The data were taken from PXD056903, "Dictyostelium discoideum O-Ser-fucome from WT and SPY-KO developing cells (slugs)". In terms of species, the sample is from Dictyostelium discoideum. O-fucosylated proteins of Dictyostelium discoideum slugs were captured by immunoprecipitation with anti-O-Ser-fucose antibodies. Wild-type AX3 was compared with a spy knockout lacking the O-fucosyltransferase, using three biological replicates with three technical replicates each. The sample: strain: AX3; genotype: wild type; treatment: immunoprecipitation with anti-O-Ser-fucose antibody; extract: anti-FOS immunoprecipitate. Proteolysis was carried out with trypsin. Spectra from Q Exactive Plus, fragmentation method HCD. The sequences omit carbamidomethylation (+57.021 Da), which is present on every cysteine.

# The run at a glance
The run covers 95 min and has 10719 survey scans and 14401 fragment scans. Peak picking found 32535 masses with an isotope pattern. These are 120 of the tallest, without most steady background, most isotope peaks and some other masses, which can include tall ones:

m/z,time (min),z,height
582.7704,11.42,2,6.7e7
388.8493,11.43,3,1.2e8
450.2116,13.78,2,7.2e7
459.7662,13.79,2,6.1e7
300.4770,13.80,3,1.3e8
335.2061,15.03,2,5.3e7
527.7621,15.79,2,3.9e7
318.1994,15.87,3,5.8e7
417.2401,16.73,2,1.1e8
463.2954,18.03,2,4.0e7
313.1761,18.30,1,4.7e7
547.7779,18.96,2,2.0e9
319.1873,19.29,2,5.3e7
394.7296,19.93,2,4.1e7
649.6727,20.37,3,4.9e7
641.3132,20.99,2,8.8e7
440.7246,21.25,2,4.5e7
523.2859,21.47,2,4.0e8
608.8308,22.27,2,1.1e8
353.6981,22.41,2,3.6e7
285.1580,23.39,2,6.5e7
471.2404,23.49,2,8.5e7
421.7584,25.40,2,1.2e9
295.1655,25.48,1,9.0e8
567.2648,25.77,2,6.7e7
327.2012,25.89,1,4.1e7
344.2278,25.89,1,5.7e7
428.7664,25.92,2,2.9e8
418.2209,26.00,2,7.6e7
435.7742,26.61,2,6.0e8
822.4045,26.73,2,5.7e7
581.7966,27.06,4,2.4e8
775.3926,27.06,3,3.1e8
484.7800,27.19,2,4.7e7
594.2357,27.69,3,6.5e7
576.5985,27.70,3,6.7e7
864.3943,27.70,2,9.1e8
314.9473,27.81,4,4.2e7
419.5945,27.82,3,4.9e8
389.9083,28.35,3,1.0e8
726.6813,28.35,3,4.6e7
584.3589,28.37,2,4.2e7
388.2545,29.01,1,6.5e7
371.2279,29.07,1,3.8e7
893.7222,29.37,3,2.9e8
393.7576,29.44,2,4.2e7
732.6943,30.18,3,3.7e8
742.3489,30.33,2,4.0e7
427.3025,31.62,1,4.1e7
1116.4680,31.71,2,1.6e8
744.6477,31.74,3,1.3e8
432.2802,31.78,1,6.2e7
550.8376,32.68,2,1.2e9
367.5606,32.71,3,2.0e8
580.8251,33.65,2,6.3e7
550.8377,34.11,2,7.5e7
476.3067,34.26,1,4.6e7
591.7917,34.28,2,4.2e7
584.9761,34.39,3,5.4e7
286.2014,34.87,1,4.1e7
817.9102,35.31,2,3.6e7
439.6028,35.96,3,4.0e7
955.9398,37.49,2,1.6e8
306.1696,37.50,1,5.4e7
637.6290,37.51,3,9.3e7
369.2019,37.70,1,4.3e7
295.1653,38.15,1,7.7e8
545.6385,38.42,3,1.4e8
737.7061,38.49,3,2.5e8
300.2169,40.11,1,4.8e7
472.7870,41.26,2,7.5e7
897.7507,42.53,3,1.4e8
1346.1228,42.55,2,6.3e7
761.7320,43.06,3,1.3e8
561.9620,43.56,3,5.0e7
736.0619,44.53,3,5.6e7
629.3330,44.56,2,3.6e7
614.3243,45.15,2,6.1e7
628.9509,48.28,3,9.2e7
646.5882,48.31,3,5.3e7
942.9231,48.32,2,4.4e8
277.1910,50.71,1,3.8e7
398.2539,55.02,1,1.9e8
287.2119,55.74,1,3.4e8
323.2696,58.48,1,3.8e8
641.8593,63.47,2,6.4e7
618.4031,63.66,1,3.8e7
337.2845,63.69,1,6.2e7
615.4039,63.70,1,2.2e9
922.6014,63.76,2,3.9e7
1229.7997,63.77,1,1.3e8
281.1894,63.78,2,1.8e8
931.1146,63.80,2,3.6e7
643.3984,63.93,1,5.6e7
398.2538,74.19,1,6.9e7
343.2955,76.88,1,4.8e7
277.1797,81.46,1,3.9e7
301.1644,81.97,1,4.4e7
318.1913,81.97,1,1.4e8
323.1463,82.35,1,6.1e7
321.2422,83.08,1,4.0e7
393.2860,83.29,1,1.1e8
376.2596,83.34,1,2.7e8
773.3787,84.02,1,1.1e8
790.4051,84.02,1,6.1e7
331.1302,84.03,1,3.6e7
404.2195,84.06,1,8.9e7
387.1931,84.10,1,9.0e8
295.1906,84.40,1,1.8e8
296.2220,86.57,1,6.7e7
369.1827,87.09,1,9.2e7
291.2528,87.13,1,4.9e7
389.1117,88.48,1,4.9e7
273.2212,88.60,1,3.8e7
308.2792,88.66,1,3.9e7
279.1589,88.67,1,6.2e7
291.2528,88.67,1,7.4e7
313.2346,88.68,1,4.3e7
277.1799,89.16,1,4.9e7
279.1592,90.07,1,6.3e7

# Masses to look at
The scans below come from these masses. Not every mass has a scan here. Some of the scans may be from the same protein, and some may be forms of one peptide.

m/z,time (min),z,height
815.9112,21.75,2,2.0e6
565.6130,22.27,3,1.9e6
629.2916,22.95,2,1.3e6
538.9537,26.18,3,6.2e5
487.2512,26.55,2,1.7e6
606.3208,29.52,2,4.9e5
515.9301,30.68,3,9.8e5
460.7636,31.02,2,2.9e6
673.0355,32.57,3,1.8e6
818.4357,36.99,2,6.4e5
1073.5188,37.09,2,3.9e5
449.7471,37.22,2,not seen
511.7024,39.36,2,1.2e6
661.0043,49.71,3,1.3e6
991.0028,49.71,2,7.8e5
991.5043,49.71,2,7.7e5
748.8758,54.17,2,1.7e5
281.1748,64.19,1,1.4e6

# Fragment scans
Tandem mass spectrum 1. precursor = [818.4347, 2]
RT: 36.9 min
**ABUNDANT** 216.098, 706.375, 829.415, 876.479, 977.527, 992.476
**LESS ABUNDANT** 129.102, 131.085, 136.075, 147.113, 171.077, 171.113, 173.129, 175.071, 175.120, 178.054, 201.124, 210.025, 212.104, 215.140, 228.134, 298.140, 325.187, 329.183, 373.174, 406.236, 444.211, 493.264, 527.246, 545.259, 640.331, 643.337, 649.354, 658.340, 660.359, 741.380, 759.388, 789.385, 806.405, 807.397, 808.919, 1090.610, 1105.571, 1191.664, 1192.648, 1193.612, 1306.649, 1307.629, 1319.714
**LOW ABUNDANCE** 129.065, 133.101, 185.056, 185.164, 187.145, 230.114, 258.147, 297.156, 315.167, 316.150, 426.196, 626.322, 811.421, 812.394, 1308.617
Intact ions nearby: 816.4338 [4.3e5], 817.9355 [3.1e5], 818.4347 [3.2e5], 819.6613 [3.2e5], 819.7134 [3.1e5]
Interpretation: DSLGATITGLGGVSSTAK selected as M+1
Assignment confidence: confident
Fragment assignments: 147.113 [y1] | 406.236 [y4] | 493.264 [y5] | 649.354 [y7] | 706.375 [y8] | 876.479 [y10] | 977.527 [y11] | 1090.610 [y12] | 1191.664 [y13] | 1319.714 [y15] | 660.359 [y15^2] | 316.150 [b3] | 373.174 [b4] | 444.211 [b5] | 545.259 [b6] | 658.340 [b7] | 759.388 [b8] | 129.102 [y1-18] | 201.124 [y2-17] | 185.056 [b2-18] | 298.140 [b3-18] | 426.196 [b5-18] | 527.246 [b6-18] | 640.331 [b7-18] | 741.380 [b8-18] | 175.071 [a2] | 808.919 [prec-18^2] | 129.065 [internal GA] | 171.113 [internal LG] | 187.145 [internal TI-28] | 212.104 [internal GAT-18] | 215.140 [internal TI] | 228.134 [internal GLG] | 230.114 [internal GAT] | 258.147 [internal SLG] | 329.183 [internal SLGA]

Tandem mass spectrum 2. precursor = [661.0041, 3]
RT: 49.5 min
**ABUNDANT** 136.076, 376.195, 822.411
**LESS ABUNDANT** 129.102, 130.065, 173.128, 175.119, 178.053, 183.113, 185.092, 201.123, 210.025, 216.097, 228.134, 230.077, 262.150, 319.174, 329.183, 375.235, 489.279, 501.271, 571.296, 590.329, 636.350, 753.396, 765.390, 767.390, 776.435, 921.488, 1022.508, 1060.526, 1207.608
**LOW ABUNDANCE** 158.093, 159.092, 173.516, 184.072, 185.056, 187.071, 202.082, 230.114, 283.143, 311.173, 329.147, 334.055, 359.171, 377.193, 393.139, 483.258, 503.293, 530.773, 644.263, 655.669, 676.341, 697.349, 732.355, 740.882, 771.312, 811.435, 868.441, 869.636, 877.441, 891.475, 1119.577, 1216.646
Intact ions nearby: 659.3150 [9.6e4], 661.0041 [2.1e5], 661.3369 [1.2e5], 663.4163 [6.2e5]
Interpretation: GAVTTASSVANTVGEFLGGSR
Assignment confidence: confident
Fragment assignments: 175.119 [y1] | 262.150 [y2] | 319.174 [y3] | 376.195 [y4] | 489.279 [y5] | 636.350 [y6] | 765.390 [y7] | 822.411 [y8] | 921.488 [y9] | 1207.608 [y12] | 697.349 [y14^2] | 740.882 [y15^2] | 877.441 [y18^2] | 228.134 [b3] | 329.183 [b4] | 501.271 [b6] | 1060.526 [b12] | 158.093 [y1-17] | 359.171 [y4-17] | 732.355 [y15-17^2] | 767.390 [y16-18^2] | 868.441 [y18-18^2] | 311.173 [b4-18] | 483.258 [b6-18] | 173.128 [internal VT-28] | 183.113 [internal VT-18] | 184.072 [internal GGS-18] | 187.071 [internal GE] | 201.123 [internal VT] | 202.082 [internal GGS] | 216.097 [internal NT]

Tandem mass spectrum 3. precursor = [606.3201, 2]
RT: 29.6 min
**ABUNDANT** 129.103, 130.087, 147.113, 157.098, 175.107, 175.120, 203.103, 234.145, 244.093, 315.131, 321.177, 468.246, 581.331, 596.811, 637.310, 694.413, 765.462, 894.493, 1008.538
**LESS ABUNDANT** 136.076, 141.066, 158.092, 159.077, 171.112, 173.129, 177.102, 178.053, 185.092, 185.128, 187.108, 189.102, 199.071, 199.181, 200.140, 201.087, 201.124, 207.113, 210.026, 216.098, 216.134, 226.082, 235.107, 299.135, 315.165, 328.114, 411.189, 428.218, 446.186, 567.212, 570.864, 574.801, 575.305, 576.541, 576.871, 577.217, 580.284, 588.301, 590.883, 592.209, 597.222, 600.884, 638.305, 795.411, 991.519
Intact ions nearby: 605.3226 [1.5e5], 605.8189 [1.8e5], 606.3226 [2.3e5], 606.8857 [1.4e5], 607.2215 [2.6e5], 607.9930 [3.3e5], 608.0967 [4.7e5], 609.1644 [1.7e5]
Interpretation: TTNEAIIFSSK selected as M+1
Assignment confidence: confident
Fragment assignments: 147.113 [y1] | 234.145 [y2] | 321.177 [y3] | 468.246 [y4] | 581.331 [y5] | 694.413 [y6] | 894.493 [y8] | 1008.538 [y9] | 203.103 [b2] | 446.186 [b4] | 129.103 [y1-18] | 130.087 [y1-17] | 216.134 [y2-18] | 991.519 [y9-17] | 185.092 [b2-18] | 299.135 [b3-18] | 175.107 [a2] | 596.811 [prec-18^2] | 185.128 [internal AI] | 201.087 [internal EA] | 207.113 [internal FS-28] | 216.098 [internal TN] | 226.082 [internal NE-18] | 235.107 [internal FS] | 244.093 [internal NE] | 315.131 [internal NEA]

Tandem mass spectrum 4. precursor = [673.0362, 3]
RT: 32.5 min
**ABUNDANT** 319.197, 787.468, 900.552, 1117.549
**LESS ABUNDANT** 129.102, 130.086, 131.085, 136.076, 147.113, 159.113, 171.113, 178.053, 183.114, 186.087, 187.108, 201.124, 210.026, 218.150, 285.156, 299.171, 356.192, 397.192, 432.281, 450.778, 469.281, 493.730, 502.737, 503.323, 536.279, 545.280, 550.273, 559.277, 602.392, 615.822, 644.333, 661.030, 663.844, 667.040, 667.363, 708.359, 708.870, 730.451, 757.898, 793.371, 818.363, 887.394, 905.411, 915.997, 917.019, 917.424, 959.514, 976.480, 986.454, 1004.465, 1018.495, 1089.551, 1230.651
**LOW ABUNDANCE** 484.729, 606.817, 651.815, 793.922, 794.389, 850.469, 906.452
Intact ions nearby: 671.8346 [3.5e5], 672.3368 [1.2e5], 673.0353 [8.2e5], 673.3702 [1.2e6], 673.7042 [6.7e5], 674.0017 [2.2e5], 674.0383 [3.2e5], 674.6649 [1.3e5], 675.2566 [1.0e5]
Interpretation: VSTTDRQESIIGQVAITAK
Assignment confidence: confident
Fragment assignments: 147.113 [y1] | 218.150 [y2] | 319.197 [y3] | 432.281 [y4] | 503.323 [y5] | 602.392 [y6] | 730.451 [y7] | 787.468 [y8] | 900.552 [y9] | 450.778 [y9^2] | 915.997 [y17^2] | 959.514 [y18^2] | 187.108 [b2] | 917.424 [b8] | 1004.465 [b9] | 502.737 [b9^2] | 1117.549 [b10] | 559.277 [b10^2] | 1230.651 [b11] | 615.822 [b11^2] | 644.333 [b12^2] | 708.359 [b13^2] | 757.898 [b14^2] | 129.102 [y1-18] | 130.086 [y1-17] | 201.124 [y2-17] | 986.454 [b9-18] | 493.730 [b9-18^2] | 550.273 [b10-18^2] | 606.817 [b11-18^2] | 159.113 [a2] | 1089.551 [a10] | 667.040 [prec-18^3] | 667.363 [prec-17^3] | 171.113 [internal IG] | 186.087 [internal GQ] | 285.156 [internal GQV] | 299.171 [internal IGQ] | 356.192 [internal GQVA]

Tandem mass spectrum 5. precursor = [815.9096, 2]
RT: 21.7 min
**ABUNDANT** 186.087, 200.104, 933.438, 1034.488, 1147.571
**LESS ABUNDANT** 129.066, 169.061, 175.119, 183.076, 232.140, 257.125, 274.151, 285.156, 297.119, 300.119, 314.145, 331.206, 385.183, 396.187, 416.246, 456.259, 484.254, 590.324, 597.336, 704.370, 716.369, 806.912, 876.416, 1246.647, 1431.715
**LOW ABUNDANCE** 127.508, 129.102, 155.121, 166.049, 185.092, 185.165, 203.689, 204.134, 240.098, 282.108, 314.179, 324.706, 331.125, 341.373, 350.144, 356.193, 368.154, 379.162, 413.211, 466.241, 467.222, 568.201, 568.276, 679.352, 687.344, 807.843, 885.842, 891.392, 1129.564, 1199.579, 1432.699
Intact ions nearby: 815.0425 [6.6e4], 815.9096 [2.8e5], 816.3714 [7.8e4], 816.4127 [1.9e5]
Interpretation: AQGQVITGGDNTGTVGR
Assignment confidence: confident
Fragment assignments: 175.119 [y1] | 232.140 [y2] | 331.206 [y3] | 590.324 [y6] | 704.370 [y7] | 876.416 [y9] | 933.438 [y10] | 467.222 [y10^2] | 1034.488 [y11] | 1147.571 [y12] | 1246.647 [y13] | 1431.715 [y15] | 716.369 [y15^2] | 200.104 [b2] | 257.125 [b3] | 385.183 [b4] | 484.254 [b5] | 597.336 [b6] | 1199.579 [b13] | 314.179 [y3-17] | 687.344 [y7-17] | 1129.564 [y12-18] | 183.076 [b2-17] | 240.098 [b3-17] | 368.154 [b4-17] | 466.241 [b5-18] | 456.259 [a5] | 806.912 [prec-18^2] | 186.087 [internal QG] | 285.156 [internal GQV] | 314.145 [internal QGQ] | 331.125 [internal DNT]

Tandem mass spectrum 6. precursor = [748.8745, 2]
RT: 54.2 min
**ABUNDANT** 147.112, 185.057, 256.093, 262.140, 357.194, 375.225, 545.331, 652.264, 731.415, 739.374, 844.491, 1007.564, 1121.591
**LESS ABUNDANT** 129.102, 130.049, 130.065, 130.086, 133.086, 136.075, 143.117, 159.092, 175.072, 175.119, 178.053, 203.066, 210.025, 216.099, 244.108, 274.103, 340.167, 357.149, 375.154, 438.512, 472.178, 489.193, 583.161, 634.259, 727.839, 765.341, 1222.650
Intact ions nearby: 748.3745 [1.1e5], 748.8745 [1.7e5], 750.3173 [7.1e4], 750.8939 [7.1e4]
Interpretation: DSATNYIWGLLDK selected as M+1
Assignment confidence: confident
Fragment assignments: 147.112 [y1] | 262.140 [y2] | 375.225 [y3] | 545.331 [y5] | 731.415 [y6] | 844.491 [y7] | 1007.564 [y8] | 1121.591 [y9] | 1222.650 [y10] | 203.066 [b2] | 274.103 [b3] | 375.154 [b4] | 489.193 [b5] | 652.264 [b6] | 765.341 [b7] | 129.102 [y1-18] | 130.086 [y1-17] | 185.057 [b2-18] | 256.093 [b3-18] | 175.072 [a2] | 739.374 [prec-18^2] | 216.099 [internal TN] | 244.108 [internal WG] | 357.194 [internal IWG] | 136.075 [imm Y] | 159.092 [imm W]

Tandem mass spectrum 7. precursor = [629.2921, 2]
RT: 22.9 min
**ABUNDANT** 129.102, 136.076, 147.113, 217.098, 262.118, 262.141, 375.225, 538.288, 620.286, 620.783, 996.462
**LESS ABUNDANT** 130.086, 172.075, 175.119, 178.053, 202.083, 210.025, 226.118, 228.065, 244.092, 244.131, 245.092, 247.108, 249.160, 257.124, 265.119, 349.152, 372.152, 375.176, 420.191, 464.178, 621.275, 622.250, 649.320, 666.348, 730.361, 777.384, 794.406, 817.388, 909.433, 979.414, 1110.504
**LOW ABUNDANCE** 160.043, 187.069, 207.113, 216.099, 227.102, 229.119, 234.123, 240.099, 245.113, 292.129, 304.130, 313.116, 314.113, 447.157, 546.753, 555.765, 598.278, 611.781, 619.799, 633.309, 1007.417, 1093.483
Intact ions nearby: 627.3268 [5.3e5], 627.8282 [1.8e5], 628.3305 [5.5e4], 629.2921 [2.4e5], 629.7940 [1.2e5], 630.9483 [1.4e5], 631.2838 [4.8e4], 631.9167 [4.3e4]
Interpretation: FNSDQQYIDK
Assignment confidence: confident
Fragment assignments: 147.113 [y1] | 262.141 [y2] | 375.225 [y3] | 538.288 [y4] | 666.348 [y5] | 794.406 [y6] | 909.433 [y7] | 1110.504 [y9] | 262.118 [b2] | 349.152 [b3] | 464.178 [b4] | 129.102 [y1-18] | 130.086 [y1-17] | 244.131 [y2-18] | 245.113 [y2-17] | 649.320 [y5-17] | 777.384 [y6-17] | 1093.483 [y9-17] | 546.753 [y9-18^2] | 245.092 [b2-17] | 447.157 [b4-17] | 979.414 [b8-17] | 234.123 [a2] | 620.286 [prec-18^2] | 620.783 [prec-17^2] | 202.083 [internal NS] | 216.099 [internal DQ-28] | 229.119 [internal ID] | 244.092 [internal DQ] | 257.124 [internal QQ] | 292.129 [internal QY] | 372.152 [internal DQQ] | 420.191 [internal QQY] | 136.076 [imm Y]

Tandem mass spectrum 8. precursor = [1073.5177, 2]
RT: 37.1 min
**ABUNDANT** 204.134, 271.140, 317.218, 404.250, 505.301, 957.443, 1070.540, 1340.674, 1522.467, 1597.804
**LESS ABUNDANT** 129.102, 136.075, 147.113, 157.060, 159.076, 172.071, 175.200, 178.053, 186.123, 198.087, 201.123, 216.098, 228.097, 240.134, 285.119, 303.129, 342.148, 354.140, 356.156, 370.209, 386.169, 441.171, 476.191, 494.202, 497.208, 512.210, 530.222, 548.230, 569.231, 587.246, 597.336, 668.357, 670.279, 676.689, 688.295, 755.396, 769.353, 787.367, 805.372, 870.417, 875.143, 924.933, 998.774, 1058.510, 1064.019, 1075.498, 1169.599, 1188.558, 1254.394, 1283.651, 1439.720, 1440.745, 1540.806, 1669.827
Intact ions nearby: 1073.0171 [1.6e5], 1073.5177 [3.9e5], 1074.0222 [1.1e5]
Interpretation: TGGSSSAGTVGNVISDSYTSIGK selected as M+1
Assignment confidence: confident
Fragment assignments: 147.113 [y1] | 204.134 [y2] | 317.218 [y3] | 404.250 [y4] | 505.301 [y5] | 668.357 [y6] | 755.396 [y7] | 870.417 [y8] | 957.443 [y9] | 1070.540 [y10] | 1169.599 [y11] | 1283.651 [y12] | 1340.674 [y13] | 1439.720 [y14] | 1540.806 [y15] | 1597.804 [y16] | 159.076 [b2] | 216.098 [b3] | 303.129 [b4] | 548.230 [b7] | 805.372 [b10] | 1075.498 [b13] | 129.102 [y1-18] | 186.123 [y2-18] | 198.087 [b3-18] | 285.119 [b4-18] | 530.222 [b7-18] | 587.246 [b8-18] | 688.295 [b9-18] | 787.367 [b10-18] | 1064.019 [prec-18^2] | 172.071 [internal GN] | 201.123 [internal TV] | 271.140 [internal VGN] | 370.209 [internal VGNV] | 136.075 [imm Y]

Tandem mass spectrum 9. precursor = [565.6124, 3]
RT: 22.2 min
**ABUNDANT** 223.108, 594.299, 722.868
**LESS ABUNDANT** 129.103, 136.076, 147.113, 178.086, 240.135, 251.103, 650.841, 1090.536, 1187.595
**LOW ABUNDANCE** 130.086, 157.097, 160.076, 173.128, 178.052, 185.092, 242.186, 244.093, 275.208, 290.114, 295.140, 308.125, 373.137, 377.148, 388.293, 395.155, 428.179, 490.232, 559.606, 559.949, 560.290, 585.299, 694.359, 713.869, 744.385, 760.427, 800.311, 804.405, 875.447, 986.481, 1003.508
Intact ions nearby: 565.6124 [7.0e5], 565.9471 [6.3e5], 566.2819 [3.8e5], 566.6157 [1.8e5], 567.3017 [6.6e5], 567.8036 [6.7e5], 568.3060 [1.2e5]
Interpretation: SYGSIPSQDNEEIKK
Assignment confidence: confident
Fragment assignments: 147.113 [y1] | 275.208 [y2] | 388.293 [y3] | 760.427 [y6] | 875.447 [y7] | 1003.508 [y8] | 1090.536 [y9] | 1187.595 [y10] | 594.299 [y10^2] | 650.841 [y11^2] | 694.359 [y12^2] | 722.868 [y13^2] | 804.405 [y14^2] | 251.103 [b2] | 308.125 [b3] | 395.155 [b4] | 129.103 [y1-18] | 130.086 [y1-17] | 986.481 [y8-17] | 585.299 [y10-18^2] | 713.869 [y13-18^2] | 290.114 [b3-18] | 377.148 [b4-18] | 490.232 [b5-18] | 223.108 [a2] | 559.606 [prec-18^3] | 157.097 [internal PS-28] | 185.092 [internal PS] | 242.186 [internal IK] | 244.093 [internal QD] | 373.137 [internal NEE] | 428.179 [internal PSQD] | 136.076 [imm Y]

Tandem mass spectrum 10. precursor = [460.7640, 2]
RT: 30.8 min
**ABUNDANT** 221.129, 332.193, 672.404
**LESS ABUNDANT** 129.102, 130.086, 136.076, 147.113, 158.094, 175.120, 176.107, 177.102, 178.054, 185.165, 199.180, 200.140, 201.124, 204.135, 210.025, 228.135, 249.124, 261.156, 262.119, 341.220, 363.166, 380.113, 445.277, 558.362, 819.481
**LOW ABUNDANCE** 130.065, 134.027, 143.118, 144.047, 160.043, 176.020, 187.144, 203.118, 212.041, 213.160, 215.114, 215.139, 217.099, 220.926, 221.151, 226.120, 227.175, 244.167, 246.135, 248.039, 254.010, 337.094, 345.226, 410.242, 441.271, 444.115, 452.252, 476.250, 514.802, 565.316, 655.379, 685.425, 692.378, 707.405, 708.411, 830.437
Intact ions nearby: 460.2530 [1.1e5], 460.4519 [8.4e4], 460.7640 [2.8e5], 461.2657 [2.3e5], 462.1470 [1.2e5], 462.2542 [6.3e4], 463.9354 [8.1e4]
Interpretation: TFNLIAGGK
Assignment confidence: confident
Fragment assignments: 147.113 [y1] | 204.135 [y2] | 261.156 [y3] | 332.193 [y4] | 445.277 [y5] | 558.362 [y6] | 672.404 [y7] | 819.481 [y8] | 410.242 [y8^2] | 249.124 [b2] | 363.166 [b3] | 476.250 [b4] | 129.102 [y1-18] | 130.086 [y1-17] | 655.379 [y7-17] | 221.129 [a2] | 452.252 [prec-17^2] | 199.180 [internal LI-28] | 200.140 [internal NL-28] | 227.175 [internal LI] | 228.135 [internal NL] | 262.119 [internal FN] | 341.220 [internal NLI]

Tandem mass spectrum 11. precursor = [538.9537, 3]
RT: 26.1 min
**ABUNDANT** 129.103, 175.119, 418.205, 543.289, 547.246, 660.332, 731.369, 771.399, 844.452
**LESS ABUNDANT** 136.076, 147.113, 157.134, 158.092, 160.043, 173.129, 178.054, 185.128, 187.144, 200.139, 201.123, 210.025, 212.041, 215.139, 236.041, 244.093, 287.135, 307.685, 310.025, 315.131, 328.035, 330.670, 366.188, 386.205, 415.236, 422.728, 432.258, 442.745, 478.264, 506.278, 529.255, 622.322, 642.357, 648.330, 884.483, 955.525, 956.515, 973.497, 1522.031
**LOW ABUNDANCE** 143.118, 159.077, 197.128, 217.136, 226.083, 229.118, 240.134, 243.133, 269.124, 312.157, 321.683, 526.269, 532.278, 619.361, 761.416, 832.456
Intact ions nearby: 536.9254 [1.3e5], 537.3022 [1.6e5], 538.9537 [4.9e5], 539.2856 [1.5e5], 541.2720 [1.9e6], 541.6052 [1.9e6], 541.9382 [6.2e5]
Interpretation: KSAQQVEIALENER
Assignment confidence: confident
Fragment assignments: 175.119 [y1] | 418.205 [y3] | 547.246 [y4] | 660.332 [y5] | 330.670 [y5^2] | 731.369 [y6] | 366.188 [y6^2] | 844.452 [y7] | 422.728 [y7^2] | 973.497 [y8] | 543.289 [b5] | 642.357 [b6] | 321.683 [b6^2] | 771.399 [b7] | 386.205 [b7^2] | 884.483 [b8] | 442.745 [b8^2] | 955.525 [b9] | 478.264 [b9^2] | 158.092 [y1-17] | 287.135 [y2-17] | 157.134 [internal IA-28] | 159.077 [internal SA] | 185.128 [internal IA] | 201.123 [internal VE-28] | 215.139 [internal EI-28] | 226.083 [internal EN-18] | 229.118 [internal VE] | 243.133 [internal EI] | 244.093 [internal EN]

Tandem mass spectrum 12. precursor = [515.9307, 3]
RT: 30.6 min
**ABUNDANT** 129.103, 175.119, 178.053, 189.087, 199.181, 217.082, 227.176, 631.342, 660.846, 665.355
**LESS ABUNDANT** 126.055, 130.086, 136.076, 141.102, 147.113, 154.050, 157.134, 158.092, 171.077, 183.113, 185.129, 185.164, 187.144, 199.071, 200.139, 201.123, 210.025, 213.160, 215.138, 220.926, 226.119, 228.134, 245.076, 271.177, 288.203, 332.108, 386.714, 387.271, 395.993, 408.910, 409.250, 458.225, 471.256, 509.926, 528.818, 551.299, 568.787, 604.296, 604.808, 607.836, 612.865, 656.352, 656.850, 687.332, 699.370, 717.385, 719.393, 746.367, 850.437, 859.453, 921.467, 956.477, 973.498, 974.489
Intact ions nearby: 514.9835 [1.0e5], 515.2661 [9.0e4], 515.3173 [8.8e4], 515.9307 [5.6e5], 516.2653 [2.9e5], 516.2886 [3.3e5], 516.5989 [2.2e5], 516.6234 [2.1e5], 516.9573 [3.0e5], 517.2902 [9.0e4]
Interpretation: SEDLKNLDDEVIR
Assignment confidence: confident
Fragment assignments: 175.119 [y1] | 288.203 [y2] | 387.271 [y3] | 631.342 [y5] | 746.367 [y6] | 859.453 [y7] | 973.498 [y8] | 551.299 [y9^2] | 607.836 [y10^2] | 665.355 [y11^2] | 217.082 [b2] | 332.108 [b3] | 687.332 [b6] | 458.225 [b8^2] | 158.092 [y1-17] | 271.177 [y2-17] | 956.477 [y8-17] | 656.352 [y11-18^2] | 199.071 [b2-18] | 189.087 [a2] | 509.926 [prec-18^3] | 185.164 [internal VI-28] | 200.139 [internal NL-28] | 213.160 [internal VI] | 228.134 [internal NL] | 245.076 [internal ED] | 471.256 [internal DLKN] | 656.850 [y11-18^2 iso1]

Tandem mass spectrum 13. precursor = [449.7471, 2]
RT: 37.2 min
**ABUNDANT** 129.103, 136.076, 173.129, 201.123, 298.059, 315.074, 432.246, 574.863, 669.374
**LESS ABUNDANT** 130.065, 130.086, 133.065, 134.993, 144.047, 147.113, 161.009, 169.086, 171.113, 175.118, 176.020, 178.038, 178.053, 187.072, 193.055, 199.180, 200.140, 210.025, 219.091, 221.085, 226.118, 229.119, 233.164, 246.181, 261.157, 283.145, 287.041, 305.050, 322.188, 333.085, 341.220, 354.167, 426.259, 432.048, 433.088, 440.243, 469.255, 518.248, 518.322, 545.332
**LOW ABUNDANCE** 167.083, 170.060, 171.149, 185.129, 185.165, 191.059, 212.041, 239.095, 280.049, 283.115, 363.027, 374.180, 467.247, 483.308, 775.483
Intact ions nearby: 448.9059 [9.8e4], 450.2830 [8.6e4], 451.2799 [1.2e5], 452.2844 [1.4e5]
Interpretation: [Gln->pyro-Glu]-QELLGEVK
Assignment confidence: tentative
Fragment assignments: 147.113 [y1] | 246.181 [y2] | 432.246 [y4] | 545.332 [y5] | 354.167 [b3] | 467.247 [b4] | 129.103 [y1-18] | 130.086 [y1-17]

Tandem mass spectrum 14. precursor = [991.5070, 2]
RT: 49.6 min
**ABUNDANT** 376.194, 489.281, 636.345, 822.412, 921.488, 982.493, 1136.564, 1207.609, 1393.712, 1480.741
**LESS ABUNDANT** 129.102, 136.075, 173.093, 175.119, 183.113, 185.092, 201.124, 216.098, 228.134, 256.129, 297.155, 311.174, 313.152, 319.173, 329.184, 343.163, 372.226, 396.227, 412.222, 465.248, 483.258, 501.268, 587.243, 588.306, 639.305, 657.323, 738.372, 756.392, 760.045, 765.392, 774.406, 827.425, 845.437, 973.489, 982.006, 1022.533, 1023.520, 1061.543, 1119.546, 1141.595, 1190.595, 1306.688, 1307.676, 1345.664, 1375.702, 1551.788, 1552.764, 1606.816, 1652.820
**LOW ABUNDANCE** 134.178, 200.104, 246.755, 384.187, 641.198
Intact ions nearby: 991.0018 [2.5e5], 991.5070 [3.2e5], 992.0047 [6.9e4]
Interpretation: GAVTTASSVANTVGEFLGGSR selected as M+1
Assignment confidence: confident
Fragment assignments: 175.119 [y1] | 319.173 [y3] | 376.194 [y4] | 489.281 [y5] | 636.345 [y6] | 765.392 [y7] | 822.412 [y8] | 921.488 [y9] | 1022.533 [y10] | 1136.564 [y11] | 1207.609 [y12] | 1306.688 [y13] | 1393.712 [y14] | 1480.741 [y15] | 1551.788 [y16] | 1652.820 [y17] | 228.134 [b3] | 329.184 [b4] | 501.268 [b6] | 588.306 [b7] | 774.406 [b9] | 845.437 [b10] | 1345.664 [b15] | 1119.546 [y11-17] | 1190.595 [y12-17] | 1375.702 [y14-18] | 311.174 [b4-18] | 412.222 [b5-18] | 483.258 [b6-18] | 657.323 [b8-18] | 756.392 [b9-18] | 827.425 [b10-18] | 1141.595 [b13-18] | 982.006 [prec-18^2] | 982.493 [prec-17^2] | 173.093 [internal TA] | 183.113 [internal VT-18] | 201.124 [internal VT] | 216.098 [internal NT]

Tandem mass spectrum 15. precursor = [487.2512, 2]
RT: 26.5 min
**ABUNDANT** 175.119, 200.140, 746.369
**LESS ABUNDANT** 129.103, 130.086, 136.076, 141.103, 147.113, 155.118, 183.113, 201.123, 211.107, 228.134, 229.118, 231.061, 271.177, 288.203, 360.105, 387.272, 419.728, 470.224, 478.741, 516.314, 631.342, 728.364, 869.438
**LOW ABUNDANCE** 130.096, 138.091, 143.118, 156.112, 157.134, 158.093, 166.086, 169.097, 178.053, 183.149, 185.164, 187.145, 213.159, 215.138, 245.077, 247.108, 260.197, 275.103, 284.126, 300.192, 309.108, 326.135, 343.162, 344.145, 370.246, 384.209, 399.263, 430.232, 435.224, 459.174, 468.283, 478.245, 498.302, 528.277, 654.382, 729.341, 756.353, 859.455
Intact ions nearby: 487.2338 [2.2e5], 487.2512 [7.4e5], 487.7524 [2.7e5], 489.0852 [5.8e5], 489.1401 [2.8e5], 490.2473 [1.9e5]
Relative to scan 12, this peptide measures about 572.28 Da lighter. Recurring here: scan 12's y1, y2, y3, y5, y6 and y7.
Interpretation: NLDDEVIR
Assignment confidence: confident
Fragment assignments: 175.119 [y1] | 288.203 [y2] | 387.272 [y3] | 516.314 [y4] | 631.342 [y5] | 746.369 [y6] | 859.455 [y7] | 430.232 [y7^2] | 228.134 [b2] | 343.162 [b3] | 158.093 [y1-17] | 271.177 [y2-17] | 370.246 [y3-17] | 498.302 [y4-18] | 728.364 [y6-18] | 729.341 [y6-17] | 211.107 [b2-17] | 326.135 [b3-17] | 200.140 [a2] | 478.245 [prec-18^2] | 478.741 [prec-17^2] | 185.164 [internal VI-28] | 201.123 [internal LD-28] | 213.159 [internal VI] | 229.118 [internal LD] | 231.061 [internal DD] | 245.077 [internal DE] | 344.145 [internal LDD] | 360.105 [internal DDE] | 459.174 [internal DDEV]

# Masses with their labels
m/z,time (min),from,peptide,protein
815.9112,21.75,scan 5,AQGQVITGGDNTGTVGR,D7
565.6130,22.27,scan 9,SYGSIPSQDNEEIKK,D7
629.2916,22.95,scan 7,FNSDQQYIDK,D7
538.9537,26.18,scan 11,KSAQQVEIALENER,D7
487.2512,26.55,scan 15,NLDDEVIR,D7
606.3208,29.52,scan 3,TTNEAIIFSSK selected as M+1,D7
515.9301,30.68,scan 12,SEDLKNLDDEVIR,D7
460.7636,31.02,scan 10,TFNLIAGGK,D7
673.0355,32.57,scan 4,VSTTDRQESIIGQVAITAK,D7
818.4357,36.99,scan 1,DSLGATITGLGGVSSTAK selected as M+1,D7
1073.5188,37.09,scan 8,TGGSSSAGTVGNVISDSYTSIGK selected as M+1,D7
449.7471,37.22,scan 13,[Gln->pyro-Glu]-QELLGEVK (only a guess),"D7, if the peptide is right"
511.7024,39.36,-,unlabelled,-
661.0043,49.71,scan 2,GAVTTASSVANTVGEFLGGSR,D7
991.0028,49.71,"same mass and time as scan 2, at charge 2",GAVTTASSVANTVGEFLGGSR,D7
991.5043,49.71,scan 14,GAVTTASSVANTVGEFLGGSR selected as M+1,D7
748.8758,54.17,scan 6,DSATNYIWGLLDK selected as M+1,D7
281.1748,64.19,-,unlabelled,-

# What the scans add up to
- Scans 1, 2, 3, 4, 5, 6, 7, 8, 9, 10, 11, 12, 14 and 15: 13 peptides of cAMP-inducible prespore protein D7 (D7, P54682). These scans cover residues 84-96, 166-213, 223-283, 324-357, 379-391 and 576-589 of its 850 residues. Scan 13 may belong here too.